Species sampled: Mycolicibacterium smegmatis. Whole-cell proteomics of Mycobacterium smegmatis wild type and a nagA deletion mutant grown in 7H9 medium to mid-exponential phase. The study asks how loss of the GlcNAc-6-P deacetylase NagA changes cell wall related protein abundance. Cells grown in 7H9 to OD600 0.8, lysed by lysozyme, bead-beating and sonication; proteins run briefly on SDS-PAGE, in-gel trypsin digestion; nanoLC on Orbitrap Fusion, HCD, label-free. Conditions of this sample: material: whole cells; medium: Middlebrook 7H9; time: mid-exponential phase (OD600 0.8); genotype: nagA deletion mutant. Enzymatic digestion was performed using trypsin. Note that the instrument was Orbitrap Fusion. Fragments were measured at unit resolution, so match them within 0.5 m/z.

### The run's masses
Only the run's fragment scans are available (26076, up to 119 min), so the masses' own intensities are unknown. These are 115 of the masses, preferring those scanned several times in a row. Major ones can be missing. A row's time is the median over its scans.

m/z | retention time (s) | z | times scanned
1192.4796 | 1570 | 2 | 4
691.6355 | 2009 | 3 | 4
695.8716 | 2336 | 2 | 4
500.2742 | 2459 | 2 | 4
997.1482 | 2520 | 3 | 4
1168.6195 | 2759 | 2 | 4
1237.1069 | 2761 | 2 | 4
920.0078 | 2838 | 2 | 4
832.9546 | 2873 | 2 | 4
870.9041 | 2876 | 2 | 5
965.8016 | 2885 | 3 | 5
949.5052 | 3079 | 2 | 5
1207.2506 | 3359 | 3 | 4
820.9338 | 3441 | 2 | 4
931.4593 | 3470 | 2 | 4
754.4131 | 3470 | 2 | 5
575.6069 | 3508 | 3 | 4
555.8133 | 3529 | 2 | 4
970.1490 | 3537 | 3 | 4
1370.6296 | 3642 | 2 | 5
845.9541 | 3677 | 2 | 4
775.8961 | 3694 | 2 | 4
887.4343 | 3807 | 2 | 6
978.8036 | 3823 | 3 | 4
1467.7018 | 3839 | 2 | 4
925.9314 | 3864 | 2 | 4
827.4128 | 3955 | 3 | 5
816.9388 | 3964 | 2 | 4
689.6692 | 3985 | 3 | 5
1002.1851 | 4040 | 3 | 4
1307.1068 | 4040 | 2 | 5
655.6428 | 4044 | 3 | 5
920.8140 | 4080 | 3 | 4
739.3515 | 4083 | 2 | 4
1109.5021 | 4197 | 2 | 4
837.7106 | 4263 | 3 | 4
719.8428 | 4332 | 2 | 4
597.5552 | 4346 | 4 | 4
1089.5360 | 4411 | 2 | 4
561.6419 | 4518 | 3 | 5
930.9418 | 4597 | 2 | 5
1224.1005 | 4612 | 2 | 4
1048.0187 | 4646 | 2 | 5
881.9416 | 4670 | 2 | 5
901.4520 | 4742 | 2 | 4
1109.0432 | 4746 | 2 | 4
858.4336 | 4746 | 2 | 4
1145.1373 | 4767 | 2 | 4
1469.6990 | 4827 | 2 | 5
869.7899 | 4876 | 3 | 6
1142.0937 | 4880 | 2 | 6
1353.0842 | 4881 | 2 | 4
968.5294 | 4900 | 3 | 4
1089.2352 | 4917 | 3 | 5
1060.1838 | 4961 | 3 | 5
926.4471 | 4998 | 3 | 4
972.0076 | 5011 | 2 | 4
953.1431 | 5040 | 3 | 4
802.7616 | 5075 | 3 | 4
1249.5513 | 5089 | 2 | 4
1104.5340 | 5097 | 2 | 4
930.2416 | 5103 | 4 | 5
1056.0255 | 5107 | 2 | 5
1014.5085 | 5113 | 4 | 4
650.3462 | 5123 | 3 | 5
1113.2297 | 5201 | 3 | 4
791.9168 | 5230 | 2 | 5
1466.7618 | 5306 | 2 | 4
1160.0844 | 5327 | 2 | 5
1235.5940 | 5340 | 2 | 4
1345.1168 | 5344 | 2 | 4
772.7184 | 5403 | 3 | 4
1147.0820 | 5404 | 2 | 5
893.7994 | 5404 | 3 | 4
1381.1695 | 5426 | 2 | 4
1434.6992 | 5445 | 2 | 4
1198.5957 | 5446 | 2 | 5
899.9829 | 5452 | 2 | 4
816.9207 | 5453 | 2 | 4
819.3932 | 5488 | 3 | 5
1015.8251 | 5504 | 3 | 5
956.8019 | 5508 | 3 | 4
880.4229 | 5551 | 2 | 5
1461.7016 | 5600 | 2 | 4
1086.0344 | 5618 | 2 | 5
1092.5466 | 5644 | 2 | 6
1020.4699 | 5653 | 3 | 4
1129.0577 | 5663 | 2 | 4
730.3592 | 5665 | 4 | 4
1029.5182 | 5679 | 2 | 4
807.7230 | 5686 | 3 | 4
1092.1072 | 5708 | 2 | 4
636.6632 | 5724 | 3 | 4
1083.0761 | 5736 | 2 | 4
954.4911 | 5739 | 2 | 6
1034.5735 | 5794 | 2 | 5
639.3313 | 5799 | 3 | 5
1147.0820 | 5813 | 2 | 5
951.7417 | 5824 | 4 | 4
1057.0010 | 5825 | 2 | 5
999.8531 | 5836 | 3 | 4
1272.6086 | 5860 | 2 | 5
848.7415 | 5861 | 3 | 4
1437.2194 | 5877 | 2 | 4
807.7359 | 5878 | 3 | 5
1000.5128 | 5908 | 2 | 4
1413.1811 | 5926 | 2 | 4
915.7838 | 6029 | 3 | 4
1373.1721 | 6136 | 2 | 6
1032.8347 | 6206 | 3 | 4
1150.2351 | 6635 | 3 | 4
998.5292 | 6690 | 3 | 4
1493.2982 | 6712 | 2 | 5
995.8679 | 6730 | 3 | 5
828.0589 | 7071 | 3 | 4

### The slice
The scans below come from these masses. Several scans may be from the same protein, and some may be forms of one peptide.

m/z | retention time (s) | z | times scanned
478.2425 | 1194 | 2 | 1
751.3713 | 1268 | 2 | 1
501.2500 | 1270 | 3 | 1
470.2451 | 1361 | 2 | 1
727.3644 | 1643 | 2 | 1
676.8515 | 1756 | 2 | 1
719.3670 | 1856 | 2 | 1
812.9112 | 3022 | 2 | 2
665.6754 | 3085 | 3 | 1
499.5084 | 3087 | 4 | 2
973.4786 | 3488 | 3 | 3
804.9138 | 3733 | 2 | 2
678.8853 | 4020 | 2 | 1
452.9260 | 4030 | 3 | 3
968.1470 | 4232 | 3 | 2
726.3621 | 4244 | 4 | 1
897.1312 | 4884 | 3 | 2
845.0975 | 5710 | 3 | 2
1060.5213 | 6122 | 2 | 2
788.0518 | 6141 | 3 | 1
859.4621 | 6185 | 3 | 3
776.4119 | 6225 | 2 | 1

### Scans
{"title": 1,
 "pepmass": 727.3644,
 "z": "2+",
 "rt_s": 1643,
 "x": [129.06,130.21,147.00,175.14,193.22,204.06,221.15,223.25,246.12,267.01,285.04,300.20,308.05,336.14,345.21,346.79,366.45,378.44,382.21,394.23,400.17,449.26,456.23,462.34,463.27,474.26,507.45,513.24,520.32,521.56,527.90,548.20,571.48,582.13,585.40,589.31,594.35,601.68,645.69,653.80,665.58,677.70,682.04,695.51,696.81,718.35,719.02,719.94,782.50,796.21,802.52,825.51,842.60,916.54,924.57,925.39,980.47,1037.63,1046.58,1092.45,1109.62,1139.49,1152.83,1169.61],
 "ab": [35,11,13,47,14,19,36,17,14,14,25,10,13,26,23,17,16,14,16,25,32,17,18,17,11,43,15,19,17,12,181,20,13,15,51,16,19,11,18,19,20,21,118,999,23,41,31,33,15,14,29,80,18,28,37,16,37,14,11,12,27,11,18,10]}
Labelled peaks:
- y1 +R, 175.14
- y3 +LG, 345.21
- y4 +E, 474.26
- y9^2, 527.90
- y10^2 +D, 585.40
- b2 +M[Oxidation]H, 285.04
- b3 +D, 400.17
- b8, 980.47
- b9 +E, 1109.62
- y7-NH3, 825.51
- y8-NH3, 924.57
- prec-H2O^2, 718.35
- y8-NH3 M+1, 925.39
Best hit: M[Oxidation]HDIVPRDELGR
Confidence: almost certain, 99%

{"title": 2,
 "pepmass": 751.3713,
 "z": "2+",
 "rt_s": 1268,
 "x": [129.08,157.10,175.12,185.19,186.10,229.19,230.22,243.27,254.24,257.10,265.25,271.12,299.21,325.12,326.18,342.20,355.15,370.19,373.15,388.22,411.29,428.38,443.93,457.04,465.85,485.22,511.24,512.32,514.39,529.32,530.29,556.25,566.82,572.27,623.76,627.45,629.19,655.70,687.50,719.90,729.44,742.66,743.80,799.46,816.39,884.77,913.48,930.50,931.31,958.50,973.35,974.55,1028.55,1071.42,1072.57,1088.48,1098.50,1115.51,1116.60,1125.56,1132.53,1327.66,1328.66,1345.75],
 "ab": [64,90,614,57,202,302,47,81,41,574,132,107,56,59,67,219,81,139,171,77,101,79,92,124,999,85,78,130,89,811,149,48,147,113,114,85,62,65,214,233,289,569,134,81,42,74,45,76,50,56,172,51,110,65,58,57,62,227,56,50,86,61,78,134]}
Labelled peaks:
- y1 +R, 175.12
- y3 +PR, 428.38
- y4 +T, 529.32
- y7 +ATD, 816.39
- y8 +N, 930.50
- y8^2, 465.85
- y10 +SD, 1132.53
- y10^2, 566.82
- y11^2 +I, 623.76
- y13^2 +GA, 687.50
- b2 +AG, 129.08
- b3 +G, 186.10
- b4 +A, 257.10
- b5 +I, 370.19
- b7 +SD, 572.27
- b11, 973.35
- b14 +TPR, 1327.66
- y1-H2O, 157.10
- y3-NH3, 411.29
- y4-H2O, 511.24
- y4-NH3, 512.32
- y7-NH3, 799.46
- y8-NH3, 913.48
- y9-NH3, 1028.55
- y9-H2O^2, 514.39
- y10-NH3, 1115.51
- a4, 229.19
- a5, 342.20
- prec-H2O^2, 742.66
- y4 M+1, 530.29
- y8 M+1, 931.31
- b11 M+1, 974.55
- y10-NH3 M+1, 1116.60
Best hit: AGGAISDNATDTPRR
Confidence: almost certain, 99%

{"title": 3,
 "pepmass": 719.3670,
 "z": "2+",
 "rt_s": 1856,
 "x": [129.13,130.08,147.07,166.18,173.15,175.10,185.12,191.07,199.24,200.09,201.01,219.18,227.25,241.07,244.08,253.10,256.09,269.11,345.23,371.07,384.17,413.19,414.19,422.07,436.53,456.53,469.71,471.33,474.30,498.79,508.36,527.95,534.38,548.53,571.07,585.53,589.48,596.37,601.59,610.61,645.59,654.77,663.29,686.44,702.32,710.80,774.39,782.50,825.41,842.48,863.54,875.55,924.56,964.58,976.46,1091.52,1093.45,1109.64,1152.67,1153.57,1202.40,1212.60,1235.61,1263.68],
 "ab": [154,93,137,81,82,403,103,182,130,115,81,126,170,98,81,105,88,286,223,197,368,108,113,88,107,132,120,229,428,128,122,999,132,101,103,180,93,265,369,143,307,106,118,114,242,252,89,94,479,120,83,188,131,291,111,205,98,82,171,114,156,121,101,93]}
Relative to scan 1, this peptide measures about 15.99 Da lighter. Shared peaks include scan 1's y1, y3, y4, y9^2 and y10^2. Moved by the same mass: scan 1's b2 to 269.11, b3 to 384.17, b8 to 964.58, b9 to 1093.45.
Labelled peaks:
- y1 +R, 175.10
- y3 +LG, 345.23
- y4 +E, 474.30
- y7 +PRD, 842.48
- y8^2 +V, 471.33
- y9^2 +I, 527.95
- y10^2 +D, 585.53
- b2 +MH, 269.11
- b3 +D, 384.17
- b5 +IV, 596.37
- b8 +PRD, 964.58
- b9 +E, 1093.45
- b11 +LG, 1263.68
- y7-NH3, 825.41
- y8-NH3, 924.56
- y10-NH3, 1152.67
- a2, 241.07
- a11, 1235.61
- y10-NH3 M+1, 1153.57
Best hit: MHDIVPRDELGR
Confidence: almost certain, 99%

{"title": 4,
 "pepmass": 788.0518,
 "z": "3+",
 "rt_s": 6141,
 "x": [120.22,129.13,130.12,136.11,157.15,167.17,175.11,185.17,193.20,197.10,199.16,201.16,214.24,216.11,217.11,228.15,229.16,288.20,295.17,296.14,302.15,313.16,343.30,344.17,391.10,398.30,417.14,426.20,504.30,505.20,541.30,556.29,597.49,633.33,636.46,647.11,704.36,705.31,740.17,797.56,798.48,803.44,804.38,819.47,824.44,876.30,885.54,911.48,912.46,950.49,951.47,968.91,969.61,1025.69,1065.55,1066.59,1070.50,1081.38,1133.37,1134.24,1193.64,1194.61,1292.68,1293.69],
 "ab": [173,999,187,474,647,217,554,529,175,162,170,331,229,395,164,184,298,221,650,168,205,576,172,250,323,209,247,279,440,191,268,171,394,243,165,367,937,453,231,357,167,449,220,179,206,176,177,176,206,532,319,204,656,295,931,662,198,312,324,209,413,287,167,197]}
Labelled peaks:
- y1 +R, 175.11
- y3 +SE, 391.10
- y4 +I, 504.30
- y5 +E, 633.33
- y6 +A, 704.36
- y7 +V, 803.44
- y8 +F, 950.49
- y9 +D, 1065.55
- y10 +K, 1193.64
- y10^2, 597.49
- y11 +V, 1292.68
- y11^2, 647.11
- y13^2 +AD, 740.17
- y14^2 +D, 797.56
- y16^2 +LD, 911.48
- y17^2 +D, 968.91
- y18^2 +I, 1025.69
- y20^2 +SQ, 1133.37
- b2 +PS, 185.17
- b3 +Q, 313.16
- b4 +I, 426.20
- b5 +D, 541.30
- b10, 1070.50
- b2-H2O, 167.17
- b3-H2O, 295.17
- a2 or y1-H2O, 157.15
- immonium F, 120.22
- y4 M+1, 505.20
- y6 M+1, 705.31
- y7 M+1, 804.38
- y8 M+1, 951.47
- y9 M+1, 1066.59
- y10 M+1, 1194.61
Best hit: PSQIDLDDADVKDFVAEISER
Confidence: almost certain, 99%

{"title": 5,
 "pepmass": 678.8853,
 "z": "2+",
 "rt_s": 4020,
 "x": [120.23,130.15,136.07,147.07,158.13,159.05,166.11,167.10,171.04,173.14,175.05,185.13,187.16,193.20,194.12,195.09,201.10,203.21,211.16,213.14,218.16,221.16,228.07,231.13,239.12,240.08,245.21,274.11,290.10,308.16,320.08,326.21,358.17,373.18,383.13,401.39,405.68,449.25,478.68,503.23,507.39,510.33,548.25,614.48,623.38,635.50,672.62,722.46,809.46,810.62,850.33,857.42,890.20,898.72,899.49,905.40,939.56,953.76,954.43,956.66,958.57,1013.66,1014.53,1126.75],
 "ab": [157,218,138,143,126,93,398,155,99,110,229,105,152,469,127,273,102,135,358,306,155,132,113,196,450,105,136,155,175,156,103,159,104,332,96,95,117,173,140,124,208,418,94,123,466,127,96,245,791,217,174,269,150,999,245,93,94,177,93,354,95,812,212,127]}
Labelled peaks:
- y1 +R, 175.05
- y2 +V, 274.11
- y3 +V, 373.18
- y4 +H, 510.33
- y5 +L, 623.38
- y6 +V, 722.46
- y7 +S, 809.46
- y8 +F, 956.66
- y9 +G, 1013.66
- y9^2, 507.39
- y10 +L, 1126.75
- y11^2 +T, 614.48
- b2 +ET, 231.13
- b5 +LGF, 548.25
- y1-NH3, 158.13
- y8-NH3, 939.56
- b2-H2O, 213.14
- b3-H2O, 326.21
- b4-H2O, 383.13
- y7 M+1, 810.62
- y9 M+1, 1014.53
Best hit: ETLGFSVLHVVR
Confidence: almost certain, 99%

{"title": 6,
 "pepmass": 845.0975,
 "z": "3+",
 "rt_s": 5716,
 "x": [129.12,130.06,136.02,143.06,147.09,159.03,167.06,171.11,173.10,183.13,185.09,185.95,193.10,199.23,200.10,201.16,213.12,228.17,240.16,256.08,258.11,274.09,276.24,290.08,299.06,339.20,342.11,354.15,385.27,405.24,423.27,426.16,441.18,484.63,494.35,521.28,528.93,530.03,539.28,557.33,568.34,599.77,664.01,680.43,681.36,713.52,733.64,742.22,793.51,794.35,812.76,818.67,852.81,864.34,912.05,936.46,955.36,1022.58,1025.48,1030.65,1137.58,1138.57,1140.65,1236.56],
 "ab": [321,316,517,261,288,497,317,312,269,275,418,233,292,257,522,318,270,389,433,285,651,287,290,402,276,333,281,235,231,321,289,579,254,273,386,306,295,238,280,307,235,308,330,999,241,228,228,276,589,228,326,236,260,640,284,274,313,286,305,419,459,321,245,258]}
Labelled peaks:
- y1 +K, 147.09
- y2 +E, 276.24
- y4 +FA, 494.35
- y6 +GE, 680.43
- y7 +L, 793.51
- y10 +SAA, 1022.58
- y11 +D, 1137.58
- y12 +V, 1236.56
- b2 +GI, 171.11
- b3 +S, 258.11
- b6 +VSL, 557.33
- b15^2, 599.77
- y1-H2O, 129.12
- a8, 713.52
- y6 M+1, 681.36
- y7 M+1, 794.35
- y11 M+1, 1138.57
Best hit: GISVSLPSAGGASGGVVDSAALGEFAEK
Confidence: highly likely, 90%

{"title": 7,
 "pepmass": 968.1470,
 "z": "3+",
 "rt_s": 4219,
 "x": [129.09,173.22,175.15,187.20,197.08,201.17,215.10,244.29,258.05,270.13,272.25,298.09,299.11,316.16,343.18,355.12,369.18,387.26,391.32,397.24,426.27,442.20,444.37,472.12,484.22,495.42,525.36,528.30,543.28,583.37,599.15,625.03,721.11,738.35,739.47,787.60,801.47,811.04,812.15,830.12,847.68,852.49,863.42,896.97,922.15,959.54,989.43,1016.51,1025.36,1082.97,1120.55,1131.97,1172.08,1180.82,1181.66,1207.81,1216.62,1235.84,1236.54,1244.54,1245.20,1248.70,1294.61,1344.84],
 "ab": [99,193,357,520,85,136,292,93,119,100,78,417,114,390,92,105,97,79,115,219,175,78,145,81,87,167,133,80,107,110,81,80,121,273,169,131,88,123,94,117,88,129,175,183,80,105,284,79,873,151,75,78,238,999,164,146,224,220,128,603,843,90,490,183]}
Labelled peaks:
- y1 +R, 175.15
- y3 +TD, 391.32
- y4 +H, 528.30
- y6 +PI, 738.35
- y7 +N, 852.49
- y8 +H, 989.43
- y8^2, 495.42
- y11 +SGD, 1248.70
- y11^2, 625.03
- y17^2, 959.54
- y18^2 +M, 1025.36
- y21^2 +PVD, 1180.82
- y21^3, 787.60
- y23^2 +GA, 1244.54
- y23^3, 830.12
- y24^2 +V, 1294.61
- y25^2 +T, 1344.84
- y25^3, 896.97
- b2 +DV, 215.10
- b3 +T, 316.16
- b5 +VG, 472.12
- b6 +A, 543.28
- b2-H2O, 197.08
- b3-H2O, 298.09
- b4-H2O, 397.24
- b6-H2O, 525.36
- a2, 187.20
- a4, 387.26
- y24^3 or b17-NH3^2, 863.42
- b21^2 or y19^2, 1082.97
Best hit: DVTVGAPVDMRPFAVVSGDHNPIHTDR
Confidence: almost certain, 99%

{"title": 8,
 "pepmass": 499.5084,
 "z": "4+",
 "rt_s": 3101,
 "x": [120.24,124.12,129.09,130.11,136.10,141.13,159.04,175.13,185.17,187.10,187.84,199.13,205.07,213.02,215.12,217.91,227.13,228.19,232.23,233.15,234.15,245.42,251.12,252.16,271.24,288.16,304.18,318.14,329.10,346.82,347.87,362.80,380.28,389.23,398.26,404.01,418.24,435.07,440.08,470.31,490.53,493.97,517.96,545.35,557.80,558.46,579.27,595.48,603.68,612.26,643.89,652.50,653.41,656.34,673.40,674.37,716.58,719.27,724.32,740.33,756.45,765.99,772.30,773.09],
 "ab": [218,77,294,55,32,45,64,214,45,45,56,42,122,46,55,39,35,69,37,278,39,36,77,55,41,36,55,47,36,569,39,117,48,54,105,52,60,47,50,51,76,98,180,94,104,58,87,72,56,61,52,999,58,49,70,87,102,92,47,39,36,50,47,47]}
Labelled peaks:
- y1 +R, 175.13
- y3 +VD, 389.23
- y4 +R, 545.35
- y8^2, 517.96
- y12^2, 716.58
- y13^2 +V, 765.99
- y15^3 +GM[Oxidation], 579.27
- b3 +FLG, 318.14
- a2 or b4^2, 233.15
- b6^2 or y5^2, 346.82
- y11^2 or b12^2, 652.50
- b6-H2O or y5-H2O, 674.37
Best hit: FLGM[Oxidation]VKPGDQVDFRVDR
Confidence: almost certain, 98%

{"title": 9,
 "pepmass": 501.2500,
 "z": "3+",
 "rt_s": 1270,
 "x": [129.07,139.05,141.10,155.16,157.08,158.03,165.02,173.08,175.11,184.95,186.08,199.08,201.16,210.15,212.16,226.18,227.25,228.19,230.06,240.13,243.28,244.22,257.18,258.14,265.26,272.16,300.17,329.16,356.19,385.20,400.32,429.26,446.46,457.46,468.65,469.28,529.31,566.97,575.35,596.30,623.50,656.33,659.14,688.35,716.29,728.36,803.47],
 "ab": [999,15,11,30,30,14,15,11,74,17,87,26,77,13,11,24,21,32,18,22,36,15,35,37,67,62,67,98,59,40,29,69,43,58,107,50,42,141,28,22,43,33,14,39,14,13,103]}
Same neutral mass as scan 2, at another charge and at about the same time. The peaks in common include scan 2's b2, b3, b4, y1, y4, y10^2 and y11^2.
Labelled peaks:
- y1 +R, 175.11
- y4 +TPR, 529.31
- y4^2, 265.26
- y10^2, 566.97
- y11^2 +I, 623.50
- b2 +AG, 129.07
- b3 +G, 186.08
- b4 +A, 257.18
- y1-H2O, 157.08
- a6, 429.26
Best hit: AGGAISDNATDTPRR
Confidence: almost certain, 99%

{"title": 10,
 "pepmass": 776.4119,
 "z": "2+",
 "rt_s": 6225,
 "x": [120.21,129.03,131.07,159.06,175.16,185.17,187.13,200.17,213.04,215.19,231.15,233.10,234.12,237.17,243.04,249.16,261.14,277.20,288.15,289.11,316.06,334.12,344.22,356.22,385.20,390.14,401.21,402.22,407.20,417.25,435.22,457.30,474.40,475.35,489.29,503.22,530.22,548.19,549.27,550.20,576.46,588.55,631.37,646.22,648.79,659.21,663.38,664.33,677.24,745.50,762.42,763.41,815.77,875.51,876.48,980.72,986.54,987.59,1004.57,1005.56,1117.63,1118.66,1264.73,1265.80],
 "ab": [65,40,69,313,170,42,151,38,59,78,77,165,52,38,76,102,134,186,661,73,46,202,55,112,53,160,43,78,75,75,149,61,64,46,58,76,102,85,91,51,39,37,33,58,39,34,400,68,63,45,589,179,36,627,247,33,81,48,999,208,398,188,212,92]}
Labelled peaks:
- y1 +R, 175.16
- y3 +NL, 402.22
- y4 +F, 549.27
- y5 +N, 663.38
- y6 +V, 762.42
- y7 +I, 875.51
- y8 +E, 1004.57
- y9 +L, 1117.63
- y10 +F, 1264.73
- b2 +TG, 159.06
- b4 +EF, 435.22
- b5 +L, 548.19
- b6 +E, 677.24
- y3-NH3, 385.20
- y6-NH3, 745.50
- b4-H2O, 417.25
- b5-H2O, 530.22
- a2, 131.07
- a4, 407.20
- b3 or y2, 288.15
- b9-NH3 or y8-H2O, 986.54
- immonium F, 120.21
- y5 M+1, 664.33
- y6 M+1, 763.41
- y7 M+1, 876.48
- y8 M+1, 1005.56
- y9 M+1, 1118.66
- y10 M+1, 1265.80
Best hit: TGEFLEIVNFNLR
Confidence: almost certain, 99%

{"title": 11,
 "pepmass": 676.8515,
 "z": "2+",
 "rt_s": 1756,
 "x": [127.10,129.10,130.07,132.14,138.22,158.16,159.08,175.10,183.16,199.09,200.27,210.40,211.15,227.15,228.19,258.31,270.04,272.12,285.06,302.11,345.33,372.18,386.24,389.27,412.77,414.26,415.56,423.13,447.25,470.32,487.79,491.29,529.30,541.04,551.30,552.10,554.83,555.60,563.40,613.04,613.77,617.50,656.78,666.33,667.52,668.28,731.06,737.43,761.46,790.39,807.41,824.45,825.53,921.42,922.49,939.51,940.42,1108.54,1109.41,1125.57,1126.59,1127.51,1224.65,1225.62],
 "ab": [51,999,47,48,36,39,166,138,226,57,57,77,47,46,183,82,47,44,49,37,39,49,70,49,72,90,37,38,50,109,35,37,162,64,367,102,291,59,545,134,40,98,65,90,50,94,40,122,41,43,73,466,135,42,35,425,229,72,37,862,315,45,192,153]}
Labelled peaks:
- y1 +R, 175.10
- y3 +FT, 423.13
- y4 +K, 551.30
- y5 +D, 666.33
- y6 +A, 737.43
- y7 +S, 824.45
- y7^2, 412.77
- y8 +D, 939.51
- y8^2, 470.32
- y9 +W, 1125.57
- y9^2, 563.40
- y10 +V, 1224.65
- y10^2, 613.04
- b2 +KV, 228.19
- b3 +W, 414.26
- b4 +D, 529.30
- y1-NH3, 158.16
- y7-NH3, 807.41
- y8-H2O, 921.42
- y9-NH3, 1108.54
- a2, 200.27
- a3, 386.24
- immonium W, 159.08
- y5 M+1, 667.52
- y7 M+1, 825.53
- y8 M+1, 940.42
- y9-NH3 M+1, 1109.41
- y9 M+1, 1126.59
- y10 M+1, 1225.62
Best hit: KVWDSADKFTR
Confidence: almost certain, 99%

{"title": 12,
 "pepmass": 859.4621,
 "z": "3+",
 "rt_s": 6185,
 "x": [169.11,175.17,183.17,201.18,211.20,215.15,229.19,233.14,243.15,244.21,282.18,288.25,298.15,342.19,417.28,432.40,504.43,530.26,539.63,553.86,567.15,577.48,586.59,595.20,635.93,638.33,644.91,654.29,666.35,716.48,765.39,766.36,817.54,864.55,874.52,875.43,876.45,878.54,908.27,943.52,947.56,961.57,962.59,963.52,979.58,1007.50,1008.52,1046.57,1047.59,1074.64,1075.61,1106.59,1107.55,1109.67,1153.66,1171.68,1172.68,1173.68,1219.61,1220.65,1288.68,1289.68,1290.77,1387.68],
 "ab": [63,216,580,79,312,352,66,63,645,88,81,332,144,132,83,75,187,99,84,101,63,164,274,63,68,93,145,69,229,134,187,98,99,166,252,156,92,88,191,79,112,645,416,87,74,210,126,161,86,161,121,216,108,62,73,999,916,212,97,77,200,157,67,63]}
Labelled peaks:
- y1 +R, 175.17
- y2 +I, 288.25
- y3 +E, 417.28
- y4 +I, 530.26
- y5 +W, 716.48
- y6 +T, 817.54
- y7 +G, 874.52
- y8 +S, 961.57
- y9 +L, 1074.64
- y10 +P, 1171.68
- y10^2, 586.59
- y11^2 +V, 635.93
- b2 +LE, 243.15
- b3 +V, 342.19
- b9, 1007.50
- b9^2, 504.43
- b10 +V, 1106.59
- b10^2, 553.86
- b11 +L, 1219.61
- b12^2 +S, 654.29
- y8-H2O, 943.52
- y10-H2O, 1153.66
- b12-H2O, 1288.68
- b12-H2O^2, 644.91
- b13-H2O, 1387.68
- a2, 215.15
- a9, 979.58
- y7 M+1, 875.43
- y8 M+1, 962.59
- b9 M+1, 1008.52
- y9 M+1, 1075.61
- b10 M+1, 1107.55
- y10 M+1, 1172.68
- b11 M+1, 1220.65
- b12-H2O M+1, 1289.68
Best hit: LEVADDQHVVLSVPLSGTWIEIR
Confidence: almost certain, 99%

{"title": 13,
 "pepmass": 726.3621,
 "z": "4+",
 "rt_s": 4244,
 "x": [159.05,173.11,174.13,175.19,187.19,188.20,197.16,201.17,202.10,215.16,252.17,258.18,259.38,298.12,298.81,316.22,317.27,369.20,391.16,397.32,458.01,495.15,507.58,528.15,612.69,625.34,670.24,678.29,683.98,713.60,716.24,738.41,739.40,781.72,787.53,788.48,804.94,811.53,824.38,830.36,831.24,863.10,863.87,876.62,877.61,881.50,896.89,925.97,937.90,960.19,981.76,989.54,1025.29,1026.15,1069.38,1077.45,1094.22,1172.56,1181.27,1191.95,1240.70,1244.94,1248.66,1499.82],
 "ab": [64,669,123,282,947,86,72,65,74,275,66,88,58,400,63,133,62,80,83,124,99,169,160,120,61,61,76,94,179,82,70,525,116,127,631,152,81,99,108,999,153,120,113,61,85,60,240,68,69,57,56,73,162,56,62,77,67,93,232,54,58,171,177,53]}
Same neutral mass as scan 7, in a different charge state and at about the same time. Recurring here: scan 7's y6, y8, y11, y18^2, y21^3, y23^2, y23^3 and y25^3.
Labelled peaks:
- y1 +R, 175.19
- y3 +TD, 391.16
- y4 +H, 528.15
- y6 +PI, 738.41
- y8 +HN, 989.54
- y11 +SGD, 1248.66
- y16^2, 881.50
- y18^2 +MR, 1025.29
- y18^3, 683.98
- y21^3 +PVD, 787.53
- y23^2 +GA, 1244.94
- y23^3, 830.36
- y25^3 +TV, 896.89
- b2 +DV, 215.16
- b3 +T, 316.22
- y14-H2O, 1499.82
- b2-H2O, 197.16
- b3-H2O, 298.12
- b4-H2O, 397.32
- a2, 187.19
Best hit: DVTVGAPVDMRPFAVVSGDHNPIHTDR
Confidence: almost certain, 99%

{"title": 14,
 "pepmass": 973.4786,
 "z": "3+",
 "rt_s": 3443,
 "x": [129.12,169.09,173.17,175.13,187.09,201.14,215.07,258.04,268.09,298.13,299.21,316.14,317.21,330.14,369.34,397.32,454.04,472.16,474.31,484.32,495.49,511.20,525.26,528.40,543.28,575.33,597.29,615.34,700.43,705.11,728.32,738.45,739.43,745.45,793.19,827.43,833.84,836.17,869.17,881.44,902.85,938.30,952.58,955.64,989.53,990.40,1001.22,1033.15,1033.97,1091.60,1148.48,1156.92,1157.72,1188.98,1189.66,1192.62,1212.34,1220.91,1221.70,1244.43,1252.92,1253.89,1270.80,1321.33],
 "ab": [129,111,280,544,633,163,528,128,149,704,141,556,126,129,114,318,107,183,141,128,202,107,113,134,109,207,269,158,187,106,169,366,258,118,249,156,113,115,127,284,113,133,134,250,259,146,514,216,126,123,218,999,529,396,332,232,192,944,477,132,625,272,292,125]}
Compared with scan 13, the neutral mass is about 15.99 Da heavier. Shared peaks include scan 13's b2, b3, y1, y4, y6, y8 and y16^2. Shifted by that mass, divided by the ion's charge: that scan's y18^2 to 1033.15, y23^2 to 1252.92.
Labelled peaks:
- y1 +R, 175.13
- y4 +HTD, 528.40
- y6 +PI, 738.45
- y8 +HN, 989.53
- y8^2, 495.49
- y16^2, 881.44
- y18^2 +M[Oxidation]R, 1033.15
- y21^2 +PVD, 1188.98
- y23^2 +GA, 1252.92
- b2 +DV, 215.07
- b3 +T, 316.14
- b5 +VG, 472.16
- b6 +A, 543.28
- b16^2, 836.17
- b3-H2O, 298.13
- b4-H2O, 397.32
- b6-H2O, 525.26
- a2, 187.09
- y8 M+1, 990.40
Best hit: DVTVGAPVDM[Oxidation]RPFAVVSGDHNPIHTDR
Confidence: almost certain, 99%

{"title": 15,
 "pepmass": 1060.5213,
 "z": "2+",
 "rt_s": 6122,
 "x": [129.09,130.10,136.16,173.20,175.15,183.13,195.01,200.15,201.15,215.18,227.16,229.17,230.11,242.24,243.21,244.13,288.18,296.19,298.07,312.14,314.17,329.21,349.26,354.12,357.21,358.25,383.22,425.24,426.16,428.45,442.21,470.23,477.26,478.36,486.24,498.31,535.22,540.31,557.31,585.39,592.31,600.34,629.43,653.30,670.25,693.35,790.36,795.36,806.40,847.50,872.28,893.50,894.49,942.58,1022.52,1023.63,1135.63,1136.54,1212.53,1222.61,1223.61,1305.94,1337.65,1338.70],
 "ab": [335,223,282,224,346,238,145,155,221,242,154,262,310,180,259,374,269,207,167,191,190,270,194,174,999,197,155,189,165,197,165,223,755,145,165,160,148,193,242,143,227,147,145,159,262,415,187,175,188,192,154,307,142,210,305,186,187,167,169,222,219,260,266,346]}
Labelled peaks:
- y1 +R, 175.15
- y3 +SS, 349.26
- y5 +GA, 477.26
- y6 +D, 592.31
- y7 +T, 693.35
- y8 +I, 806.40
- y9 +S, 893.50
- y10 +E, 1022.52
- y11 +I, 1135.63
- y12 +S, 1222.61
- y13 +D, 1337.65
- b2 +ID, 229.17
- b3 +Q, 357.21
- b4 +I, 470.23
- b6 +EA, 670.25
- y2-H2O, 244.13
- b6-NH3, 653.30
- a2, 201.15
- a3, 329.21
- a4, 442.21
- b3 M+1, 358.25
- y5 M+1, 478.36
- y9 M+1, 894.49
- y10 M+1, 1023.63
- y11 M+1, 1136.54
Best hit: IDQIEALDSIESITDGASSR
Confidence: almost certain, 99%

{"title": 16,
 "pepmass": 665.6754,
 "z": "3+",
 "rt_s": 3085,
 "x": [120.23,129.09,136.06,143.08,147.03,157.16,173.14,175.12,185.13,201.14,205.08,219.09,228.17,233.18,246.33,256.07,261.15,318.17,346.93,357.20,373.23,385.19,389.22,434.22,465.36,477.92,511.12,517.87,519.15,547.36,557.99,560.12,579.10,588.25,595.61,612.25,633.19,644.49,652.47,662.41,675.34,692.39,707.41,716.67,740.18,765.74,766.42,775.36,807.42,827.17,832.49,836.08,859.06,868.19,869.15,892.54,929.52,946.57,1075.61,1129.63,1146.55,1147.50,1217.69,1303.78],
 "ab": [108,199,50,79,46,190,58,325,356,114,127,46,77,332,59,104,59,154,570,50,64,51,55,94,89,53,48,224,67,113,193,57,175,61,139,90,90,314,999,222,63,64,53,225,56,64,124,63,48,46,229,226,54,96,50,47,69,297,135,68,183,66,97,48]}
Same neutral mass as scan 8, at another charge and at about the same time. The peaks in common include that scan's b3, y1, y3, y8^2, y12^2 and y15^3.
Labelled peaks:
- y1 +R, 175.12
- y3 +VD, 389.22
- y6 +DFR, 807.42
- y8^2 +QV, 517.87
- y12^2, 716.67
- y13^3 +V, 511.12
- y14^3 +M[Oxidation], 560.12
- y15^2 +G, 868.19
- y15^3, 579.10
- b2 +FL, 261.15
- b3 +G, 318.17
- b4 +M[Oxidation], 465.36
- y1-H2O, 157.16
- y12-H2O^2, 707.41
- y15-H2O^2, 859.06
- a2, 233.18
- b6^2 or y5^2, 346.93
- y11^2 or b12^2, 652.47
- immonium F, 120.23
Best hit: FLGM[Oxidation]VKPGDQVDFRVDR
Confidence: almost certain, 99%

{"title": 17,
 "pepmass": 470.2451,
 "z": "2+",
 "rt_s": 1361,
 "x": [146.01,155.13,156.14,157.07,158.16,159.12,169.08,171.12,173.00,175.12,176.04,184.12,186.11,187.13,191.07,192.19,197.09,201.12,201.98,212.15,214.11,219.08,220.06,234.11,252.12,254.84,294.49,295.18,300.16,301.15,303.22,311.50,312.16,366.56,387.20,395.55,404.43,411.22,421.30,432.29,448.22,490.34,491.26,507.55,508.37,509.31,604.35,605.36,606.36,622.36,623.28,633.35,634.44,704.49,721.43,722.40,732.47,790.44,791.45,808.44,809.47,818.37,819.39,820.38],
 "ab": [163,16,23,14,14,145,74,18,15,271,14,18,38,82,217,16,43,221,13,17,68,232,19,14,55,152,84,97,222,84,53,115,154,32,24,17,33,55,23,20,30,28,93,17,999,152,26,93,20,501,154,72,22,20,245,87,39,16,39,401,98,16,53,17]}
Labelled peaks:
- y1 +R, 175.12
- y2 +H, 312.16
- y3 +V, 411.22
- y4 +P, 508.37
- y4^2, 254.84
- y5 +N, 622.36
- y6 +V, 721.43
- y7 +S, 808.44
- b2 +MS, 219.08
- b4 +VN, 432.29
- y2-NH3, 295.18
- y4-H2O, 490.34
- y4-NH3, 491.26
- y5-H2O, 604.35
- y5-NH3, 605.36
- y7-NH3, 791.45
- b2-H2O, 201.12
- b3-H2O, 300.16
- a2, 191.07
- y4 M+1, 509.31
- y5-NH3 M+1, 606.36
- y5 M+1, 623.28
- y6 M+1, 722.40
- y7 M+1, 809.47
Best hit: MSVNPVHR
Confidence: almost certain, 99%

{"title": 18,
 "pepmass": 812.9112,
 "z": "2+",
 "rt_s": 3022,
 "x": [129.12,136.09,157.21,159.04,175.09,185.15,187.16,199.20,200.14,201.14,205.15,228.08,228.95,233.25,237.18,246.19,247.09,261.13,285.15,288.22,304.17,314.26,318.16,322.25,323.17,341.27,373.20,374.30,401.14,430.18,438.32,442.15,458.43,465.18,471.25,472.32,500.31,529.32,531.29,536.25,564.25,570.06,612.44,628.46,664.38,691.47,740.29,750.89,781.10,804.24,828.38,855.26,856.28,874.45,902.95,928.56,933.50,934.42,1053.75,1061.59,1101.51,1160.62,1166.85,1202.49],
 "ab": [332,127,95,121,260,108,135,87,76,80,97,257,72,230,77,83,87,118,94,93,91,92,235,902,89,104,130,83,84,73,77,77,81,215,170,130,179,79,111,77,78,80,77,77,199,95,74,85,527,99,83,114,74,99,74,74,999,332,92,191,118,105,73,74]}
Against scan 16, this peptide measures about 370.20 Da lighter. Recurring here: that scan's b2, b3, b4 and y1. Shifted by that mass, divided by the ion's charge: scan 16's y12^2 to 531.29 (y9^2 here).
Labelled peaks:
- y1 +R, 175.09
- y2 +F, 322.25
- y5 +QVD, 664.38
- y8 +PGD, 933.50
- y9 +K, 1061.59
- y9^2, 531.29
- y10 +V, 1160.62
- b2 +FL, 261.13
- b3 +G, 318.16
- b4 +M[Oxidation], 465.18
- b5 +V, 564.25
- y1-H2O, 157.21
- y2-H2O, 304.17
- y8-H2O^2, 458.43
- b8-H2O, 828.38
- a2, 233.25
- y8 M+1, 934.42
Best hit: FLGM[Oxidation]VKPGDQVDFR
Confidence: almost certain, 99%

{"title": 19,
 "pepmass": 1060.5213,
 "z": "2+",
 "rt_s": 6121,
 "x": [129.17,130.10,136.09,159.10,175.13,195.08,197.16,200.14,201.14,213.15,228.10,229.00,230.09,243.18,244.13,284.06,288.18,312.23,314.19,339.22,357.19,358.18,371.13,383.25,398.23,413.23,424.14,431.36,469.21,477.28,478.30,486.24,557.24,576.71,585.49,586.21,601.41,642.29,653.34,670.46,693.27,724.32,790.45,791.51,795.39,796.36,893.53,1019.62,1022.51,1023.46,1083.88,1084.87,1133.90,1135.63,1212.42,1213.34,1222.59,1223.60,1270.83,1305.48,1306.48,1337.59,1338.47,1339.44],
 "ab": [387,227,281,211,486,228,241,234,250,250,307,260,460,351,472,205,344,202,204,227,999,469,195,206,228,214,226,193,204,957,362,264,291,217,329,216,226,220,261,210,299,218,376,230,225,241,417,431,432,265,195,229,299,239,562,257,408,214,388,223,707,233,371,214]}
Same precursor as scan 15 and at about the same time. The peaks in common include scan 15's y1, y5, y7, y9, y10, y11, y12 and y13.
Labelled peaks:
- y1 +R, 175.13
- y5, 477.28
- y7 +TD, 693.27
- y9 +SI, 893.53
- y10 +E, 1022.51
- y11 +I, 1135.63
- y12 +S, 1222.59
- y13 +D, 1337.59
- b3 +IDQ, 357.19
- b6 +IEA, 670.46
- y2-H2O, 244.13
- b3-H2O, 339.22
- b6-NH3, 653.34
- a2, 201.14
- a6, 642.29
- y5 M+1, 478.30
- y10 M+1, 1023.46
- y12 M+1, 1223.60
Best hit: IDQIEALDSIESITDGASSR
Confidence: almost certain, 98%

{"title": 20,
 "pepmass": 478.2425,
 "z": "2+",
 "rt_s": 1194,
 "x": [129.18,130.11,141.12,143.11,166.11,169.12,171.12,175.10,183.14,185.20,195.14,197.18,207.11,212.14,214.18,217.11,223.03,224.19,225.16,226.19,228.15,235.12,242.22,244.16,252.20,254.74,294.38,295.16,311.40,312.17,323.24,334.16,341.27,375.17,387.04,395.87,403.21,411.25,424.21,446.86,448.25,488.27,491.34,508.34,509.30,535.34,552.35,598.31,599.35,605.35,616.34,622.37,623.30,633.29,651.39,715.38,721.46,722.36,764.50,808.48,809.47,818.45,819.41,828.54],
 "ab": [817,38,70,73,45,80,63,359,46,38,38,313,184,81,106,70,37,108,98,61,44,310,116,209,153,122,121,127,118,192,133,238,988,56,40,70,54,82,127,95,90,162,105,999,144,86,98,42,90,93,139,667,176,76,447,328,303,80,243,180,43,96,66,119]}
Relative to scan 17, this peptide measures about 15.99 Da heavier. The peaks in common include scan 17's y1, y2, y3, y4, y4^2, y5, y6 and y7. Moved by the same mass: that scan's b2 to 235.12, b4 to 448.25.
Labelled peaks:
- y1 +R, 175.10
- y2 +H, 312.17
- y3 +V, 411.25
- y4 +P, 508.34
- y4^2, 254.74
- y5 +N, 622.37
- y6 +V, 721.46
- y7 +S, 808.48
- b2 +M[Oxidation]S, 235.12
- b3 +V, 334.16
- b4 +N, 448.25
- y2-NH3, 295.16
- y4-NH3, 491.34
- y5-NH3, 605.35
- b2-H2O, 217.11
- a2, 207.11
- a6, 616.34
- y4 M+1, 509.30
- y5 M+1, 623.30
- y6 M+1, 722.36
- y7 M+1, 809.47
Best hit: M[Oxidation]SVNPVHR
Confidence: almost certain, 99%

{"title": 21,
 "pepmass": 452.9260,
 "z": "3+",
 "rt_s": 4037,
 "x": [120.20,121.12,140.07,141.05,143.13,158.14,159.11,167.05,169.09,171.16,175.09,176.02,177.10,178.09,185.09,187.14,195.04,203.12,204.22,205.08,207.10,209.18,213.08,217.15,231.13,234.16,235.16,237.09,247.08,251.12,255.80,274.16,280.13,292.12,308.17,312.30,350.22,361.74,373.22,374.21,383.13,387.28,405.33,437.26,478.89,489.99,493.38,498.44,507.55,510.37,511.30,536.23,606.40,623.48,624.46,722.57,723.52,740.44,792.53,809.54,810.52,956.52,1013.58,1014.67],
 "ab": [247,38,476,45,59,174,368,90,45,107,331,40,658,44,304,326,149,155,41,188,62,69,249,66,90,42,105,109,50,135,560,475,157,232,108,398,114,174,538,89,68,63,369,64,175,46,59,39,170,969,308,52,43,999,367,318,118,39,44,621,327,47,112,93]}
Same neutral mass as scan 5, at another charge and at about the same time. Shared peaks include scan 5's y3, y4, y5, y6, y7, y8, y9 and y9^2.
Labelled peaks:
- y1 +R, 175.09
- y2 +V, 274.16
- y3 +V, 373.22
- y3^2, 187.14
- y4 +H, 510.37
- y4^2, 255.80
- y5 +L, 623.48
- y5^2, 312.30
- y6 +V, 722.57
- y6^2, 361.74
- y7 +S, 809.54
- y7^2, 405.33
- y8 +F, 956.52
- y8^2, 478.89
- y9 +G, 1013.58
- y9^2, 507.55
- b2 +ET, 231.13
- y1-NH3, 158.14
- y5-NH3, 606.40
- y7-NH3, 792.53
- y9-H2O^2, 498.44
- b2-H2O, 213.08
- b4-H2O, 383.13
- a2, 203.12
- immonium F, 120.20
- y3 M+1, 374.21
- y4 M+1, 511.30
- y5 M+1, 624.46
- y6 M+1, 723.52
- y7 M+1, 810.52
Best hit: ETLGFSVLHVVR
Confidence: almost certain, 99%

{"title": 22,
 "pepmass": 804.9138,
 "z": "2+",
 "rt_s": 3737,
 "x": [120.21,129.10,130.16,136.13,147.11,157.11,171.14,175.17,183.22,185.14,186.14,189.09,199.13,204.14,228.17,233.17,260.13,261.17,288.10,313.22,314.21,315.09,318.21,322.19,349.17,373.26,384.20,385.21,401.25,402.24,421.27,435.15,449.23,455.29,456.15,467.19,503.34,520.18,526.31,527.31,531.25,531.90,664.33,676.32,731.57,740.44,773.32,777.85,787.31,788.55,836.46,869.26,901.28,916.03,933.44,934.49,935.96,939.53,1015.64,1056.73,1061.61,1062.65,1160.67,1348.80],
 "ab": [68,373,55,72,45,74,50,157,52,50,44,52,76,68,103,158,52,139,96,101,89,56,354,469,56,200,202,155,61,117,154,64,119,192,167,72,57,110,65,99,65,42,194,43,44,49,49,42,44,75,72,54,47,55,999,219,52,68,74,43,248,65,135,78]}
Compared with scan 18, the neutral mass is about 15.99 Da lighter. The peaks in common include that scan's b2, b3, y1, y2, y5, y8, y9 and y10. Moved by the same mass: scan 18's b4 to 449.23.
Labelled peaks:
- y1 +R, 175.17
- y2 +F, 322.19
- y5 +QVD, 664.33
- y7 +GD, 836.46
- y8 +P, 933.44
- y8^2, 467.19
- y9 +K, 1061.61
- y10 +V, 1160.67
- y12 +GM, 1348.80
- y13^2 +L, 731.57
- b2 +FL, 261.17
- b3 +G, 318.21
- b4 +M, 449.23
- b6 +VK, 676.32
- b7 +P, 773.32
- y1-H2O, 157.11
- a2, 233.17
- a4, 421.27
- a5, 520.18
- y8 M+1, 934.49
- y9 M+1, 1062.65
Best hit: FLGMVKPGDQVDFR
Confidence: almost certain, 99%

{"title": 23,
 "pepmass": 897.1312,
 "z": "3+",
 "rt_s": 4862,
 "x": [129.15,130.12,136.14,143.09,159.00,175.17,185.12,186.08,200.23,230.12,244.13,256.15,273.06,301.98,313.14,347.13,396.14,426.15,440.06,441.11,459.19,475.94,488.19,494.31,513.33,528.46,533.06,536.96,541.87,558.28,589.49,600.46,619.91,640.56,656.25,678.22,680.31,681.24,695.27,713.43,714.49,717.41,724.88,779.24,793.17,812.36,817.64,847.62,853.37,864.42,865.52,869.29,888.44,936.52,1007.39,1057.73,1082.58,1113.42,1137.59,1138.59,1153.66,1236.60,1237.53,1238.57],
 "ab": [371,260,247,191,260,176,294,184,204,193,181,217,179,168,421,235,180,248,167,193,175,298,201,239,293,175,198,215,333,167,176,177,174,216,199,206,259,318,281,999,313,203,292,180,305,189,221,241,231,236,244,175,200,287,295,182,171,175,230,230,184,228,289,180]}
Compared with scan 6, the neutral mass is about 156.10 Da heavier. The peaks in common include that scan's y4, y6, y11 and y12. Shifted by that mass: that scan's b6 to 713.43 (b7 here).
Labelled peaks:
- y3 +AEK, 347.13
- y4 +F, 494.31
- y6 +GE, 680.31
- y8 +AL, 864.42
- y11 +DSA, 1137.59
- y12 +V, 1236.60
- b5, 513.33
- b6 +S, 600.46
- b7 +L, 713.43
- b12, 1082.58
- b12^2, 541.87
- b13 +A, 1153.66
- b15-H2O^2, 640.56
- a1 or y1-H2O, 129.15
- b7 M+1, 714.49
Best hit: RGISVSLPSAGGASGGVVDSAALGEFAEK
Confidence: almost certain, 99%

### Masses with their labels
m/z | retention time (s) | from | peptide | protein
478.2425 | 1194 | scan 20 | M[Oxidation]SVNPVHR | Fatty acid synthase (I7GCU8)
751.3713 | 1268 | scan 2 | AGGAISDNATDTPRR | Fatty acid synthase (I7GCU8)
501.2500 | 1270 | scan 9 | AGGAISDNATDTPRR | Fatty acid synthase (I7GCU8)
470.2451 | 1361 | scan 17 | MSVNPVHR | Fatty acid synthase (I7GCU8)
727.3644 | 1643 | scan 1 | M[Oxidation]HDIVPRDELGR | Fatty acid synthase (I7GCU8)
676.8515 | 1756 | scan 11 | KVWDSADKFTR | Fatty acid synthase (I7GCU8)
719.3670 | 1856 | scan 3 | MHDIVPRDELGR | Fatty acid synthase (I7GCU8)
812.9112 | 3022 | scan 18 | FLGM[Oxidation]VKPGDQVDFR | Fatty acid synthase (I7GCU8)
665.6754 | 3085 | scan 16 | FLGM[Oxidation]VKPGDQVDFRVDR | Fatty acid synthase (I7GCU8)
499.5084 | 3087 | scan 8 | FLGM[Oxidation]VKPGDQVDFRVDR | Fatty acid synthase (I7GCU8)
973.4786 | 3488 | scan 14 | DVTVGAPVDM[Oxidation]RPFAVVSGDHNPIHTDR | Fatty acid synthase (I7GCU8)
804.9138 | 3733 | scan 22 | FLGMVKPGDQVDFR | Fatty acid synthase (I7GCU8)
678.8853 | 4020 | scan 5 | ETLGFSVLHVVR | Fatty acid synthase (I7GCU8)
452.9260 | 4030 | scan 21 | ETLGFSVLHVVR | Fatty acid synthase (I7GCU8)
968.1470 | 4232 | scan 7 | DVTVGAPVDMRPFAVVSGDHNPIHTDR | Fatty acid synthase (I7GCU8)
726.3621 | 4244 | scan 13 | DVTVGAPVDMRPFAVVSGDHNPIHTDR | Fatty acid synthase (I7GCU8)
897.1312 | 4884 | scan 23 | RGISVSLPSAGGASGGVVDSAALGEFAEK | Fatty acid synthase (I7GCU8)
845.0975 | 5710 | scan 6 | GISVSLPSAGGASGGVVDSAALGEFAEK | Fatty acid synthase (I7GCU8)
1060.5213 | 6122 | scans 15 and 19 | IDQIEALDSIESITDGASSR | Fatty acid synthase (I7GCU8)
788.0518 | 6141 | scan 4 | PSQIDLDDADVKDFVAEISER | Fatty acid synthase (I7GCU8)
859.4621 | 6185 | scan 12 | LEVADDQHVVLSVPLSGTWIEIR | Fatty acid synthase (I7GCU8)
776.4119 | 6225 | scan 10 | TGEFLEIVNFNLR | Fatty acid synthase (I7GCU8)

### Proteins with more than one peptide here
- Scans 1, 2, 3, 4, 5, 6, 7, 8, 9, 10, 11, 12, 13, 14, 15, 16, 17, 18, 19, 20, 21, 22 and 23: 14 peptides of Fatty acid synthase (MSMEI_4637, I7GCU8). These scans cover residues 962-969, 996-1018, 1209-1223, 1227-1253, 1299-1315, 1375-1397, 1484-1495, 1505-1538, 1811-1830 and 1964-1992 of its 3089 residues.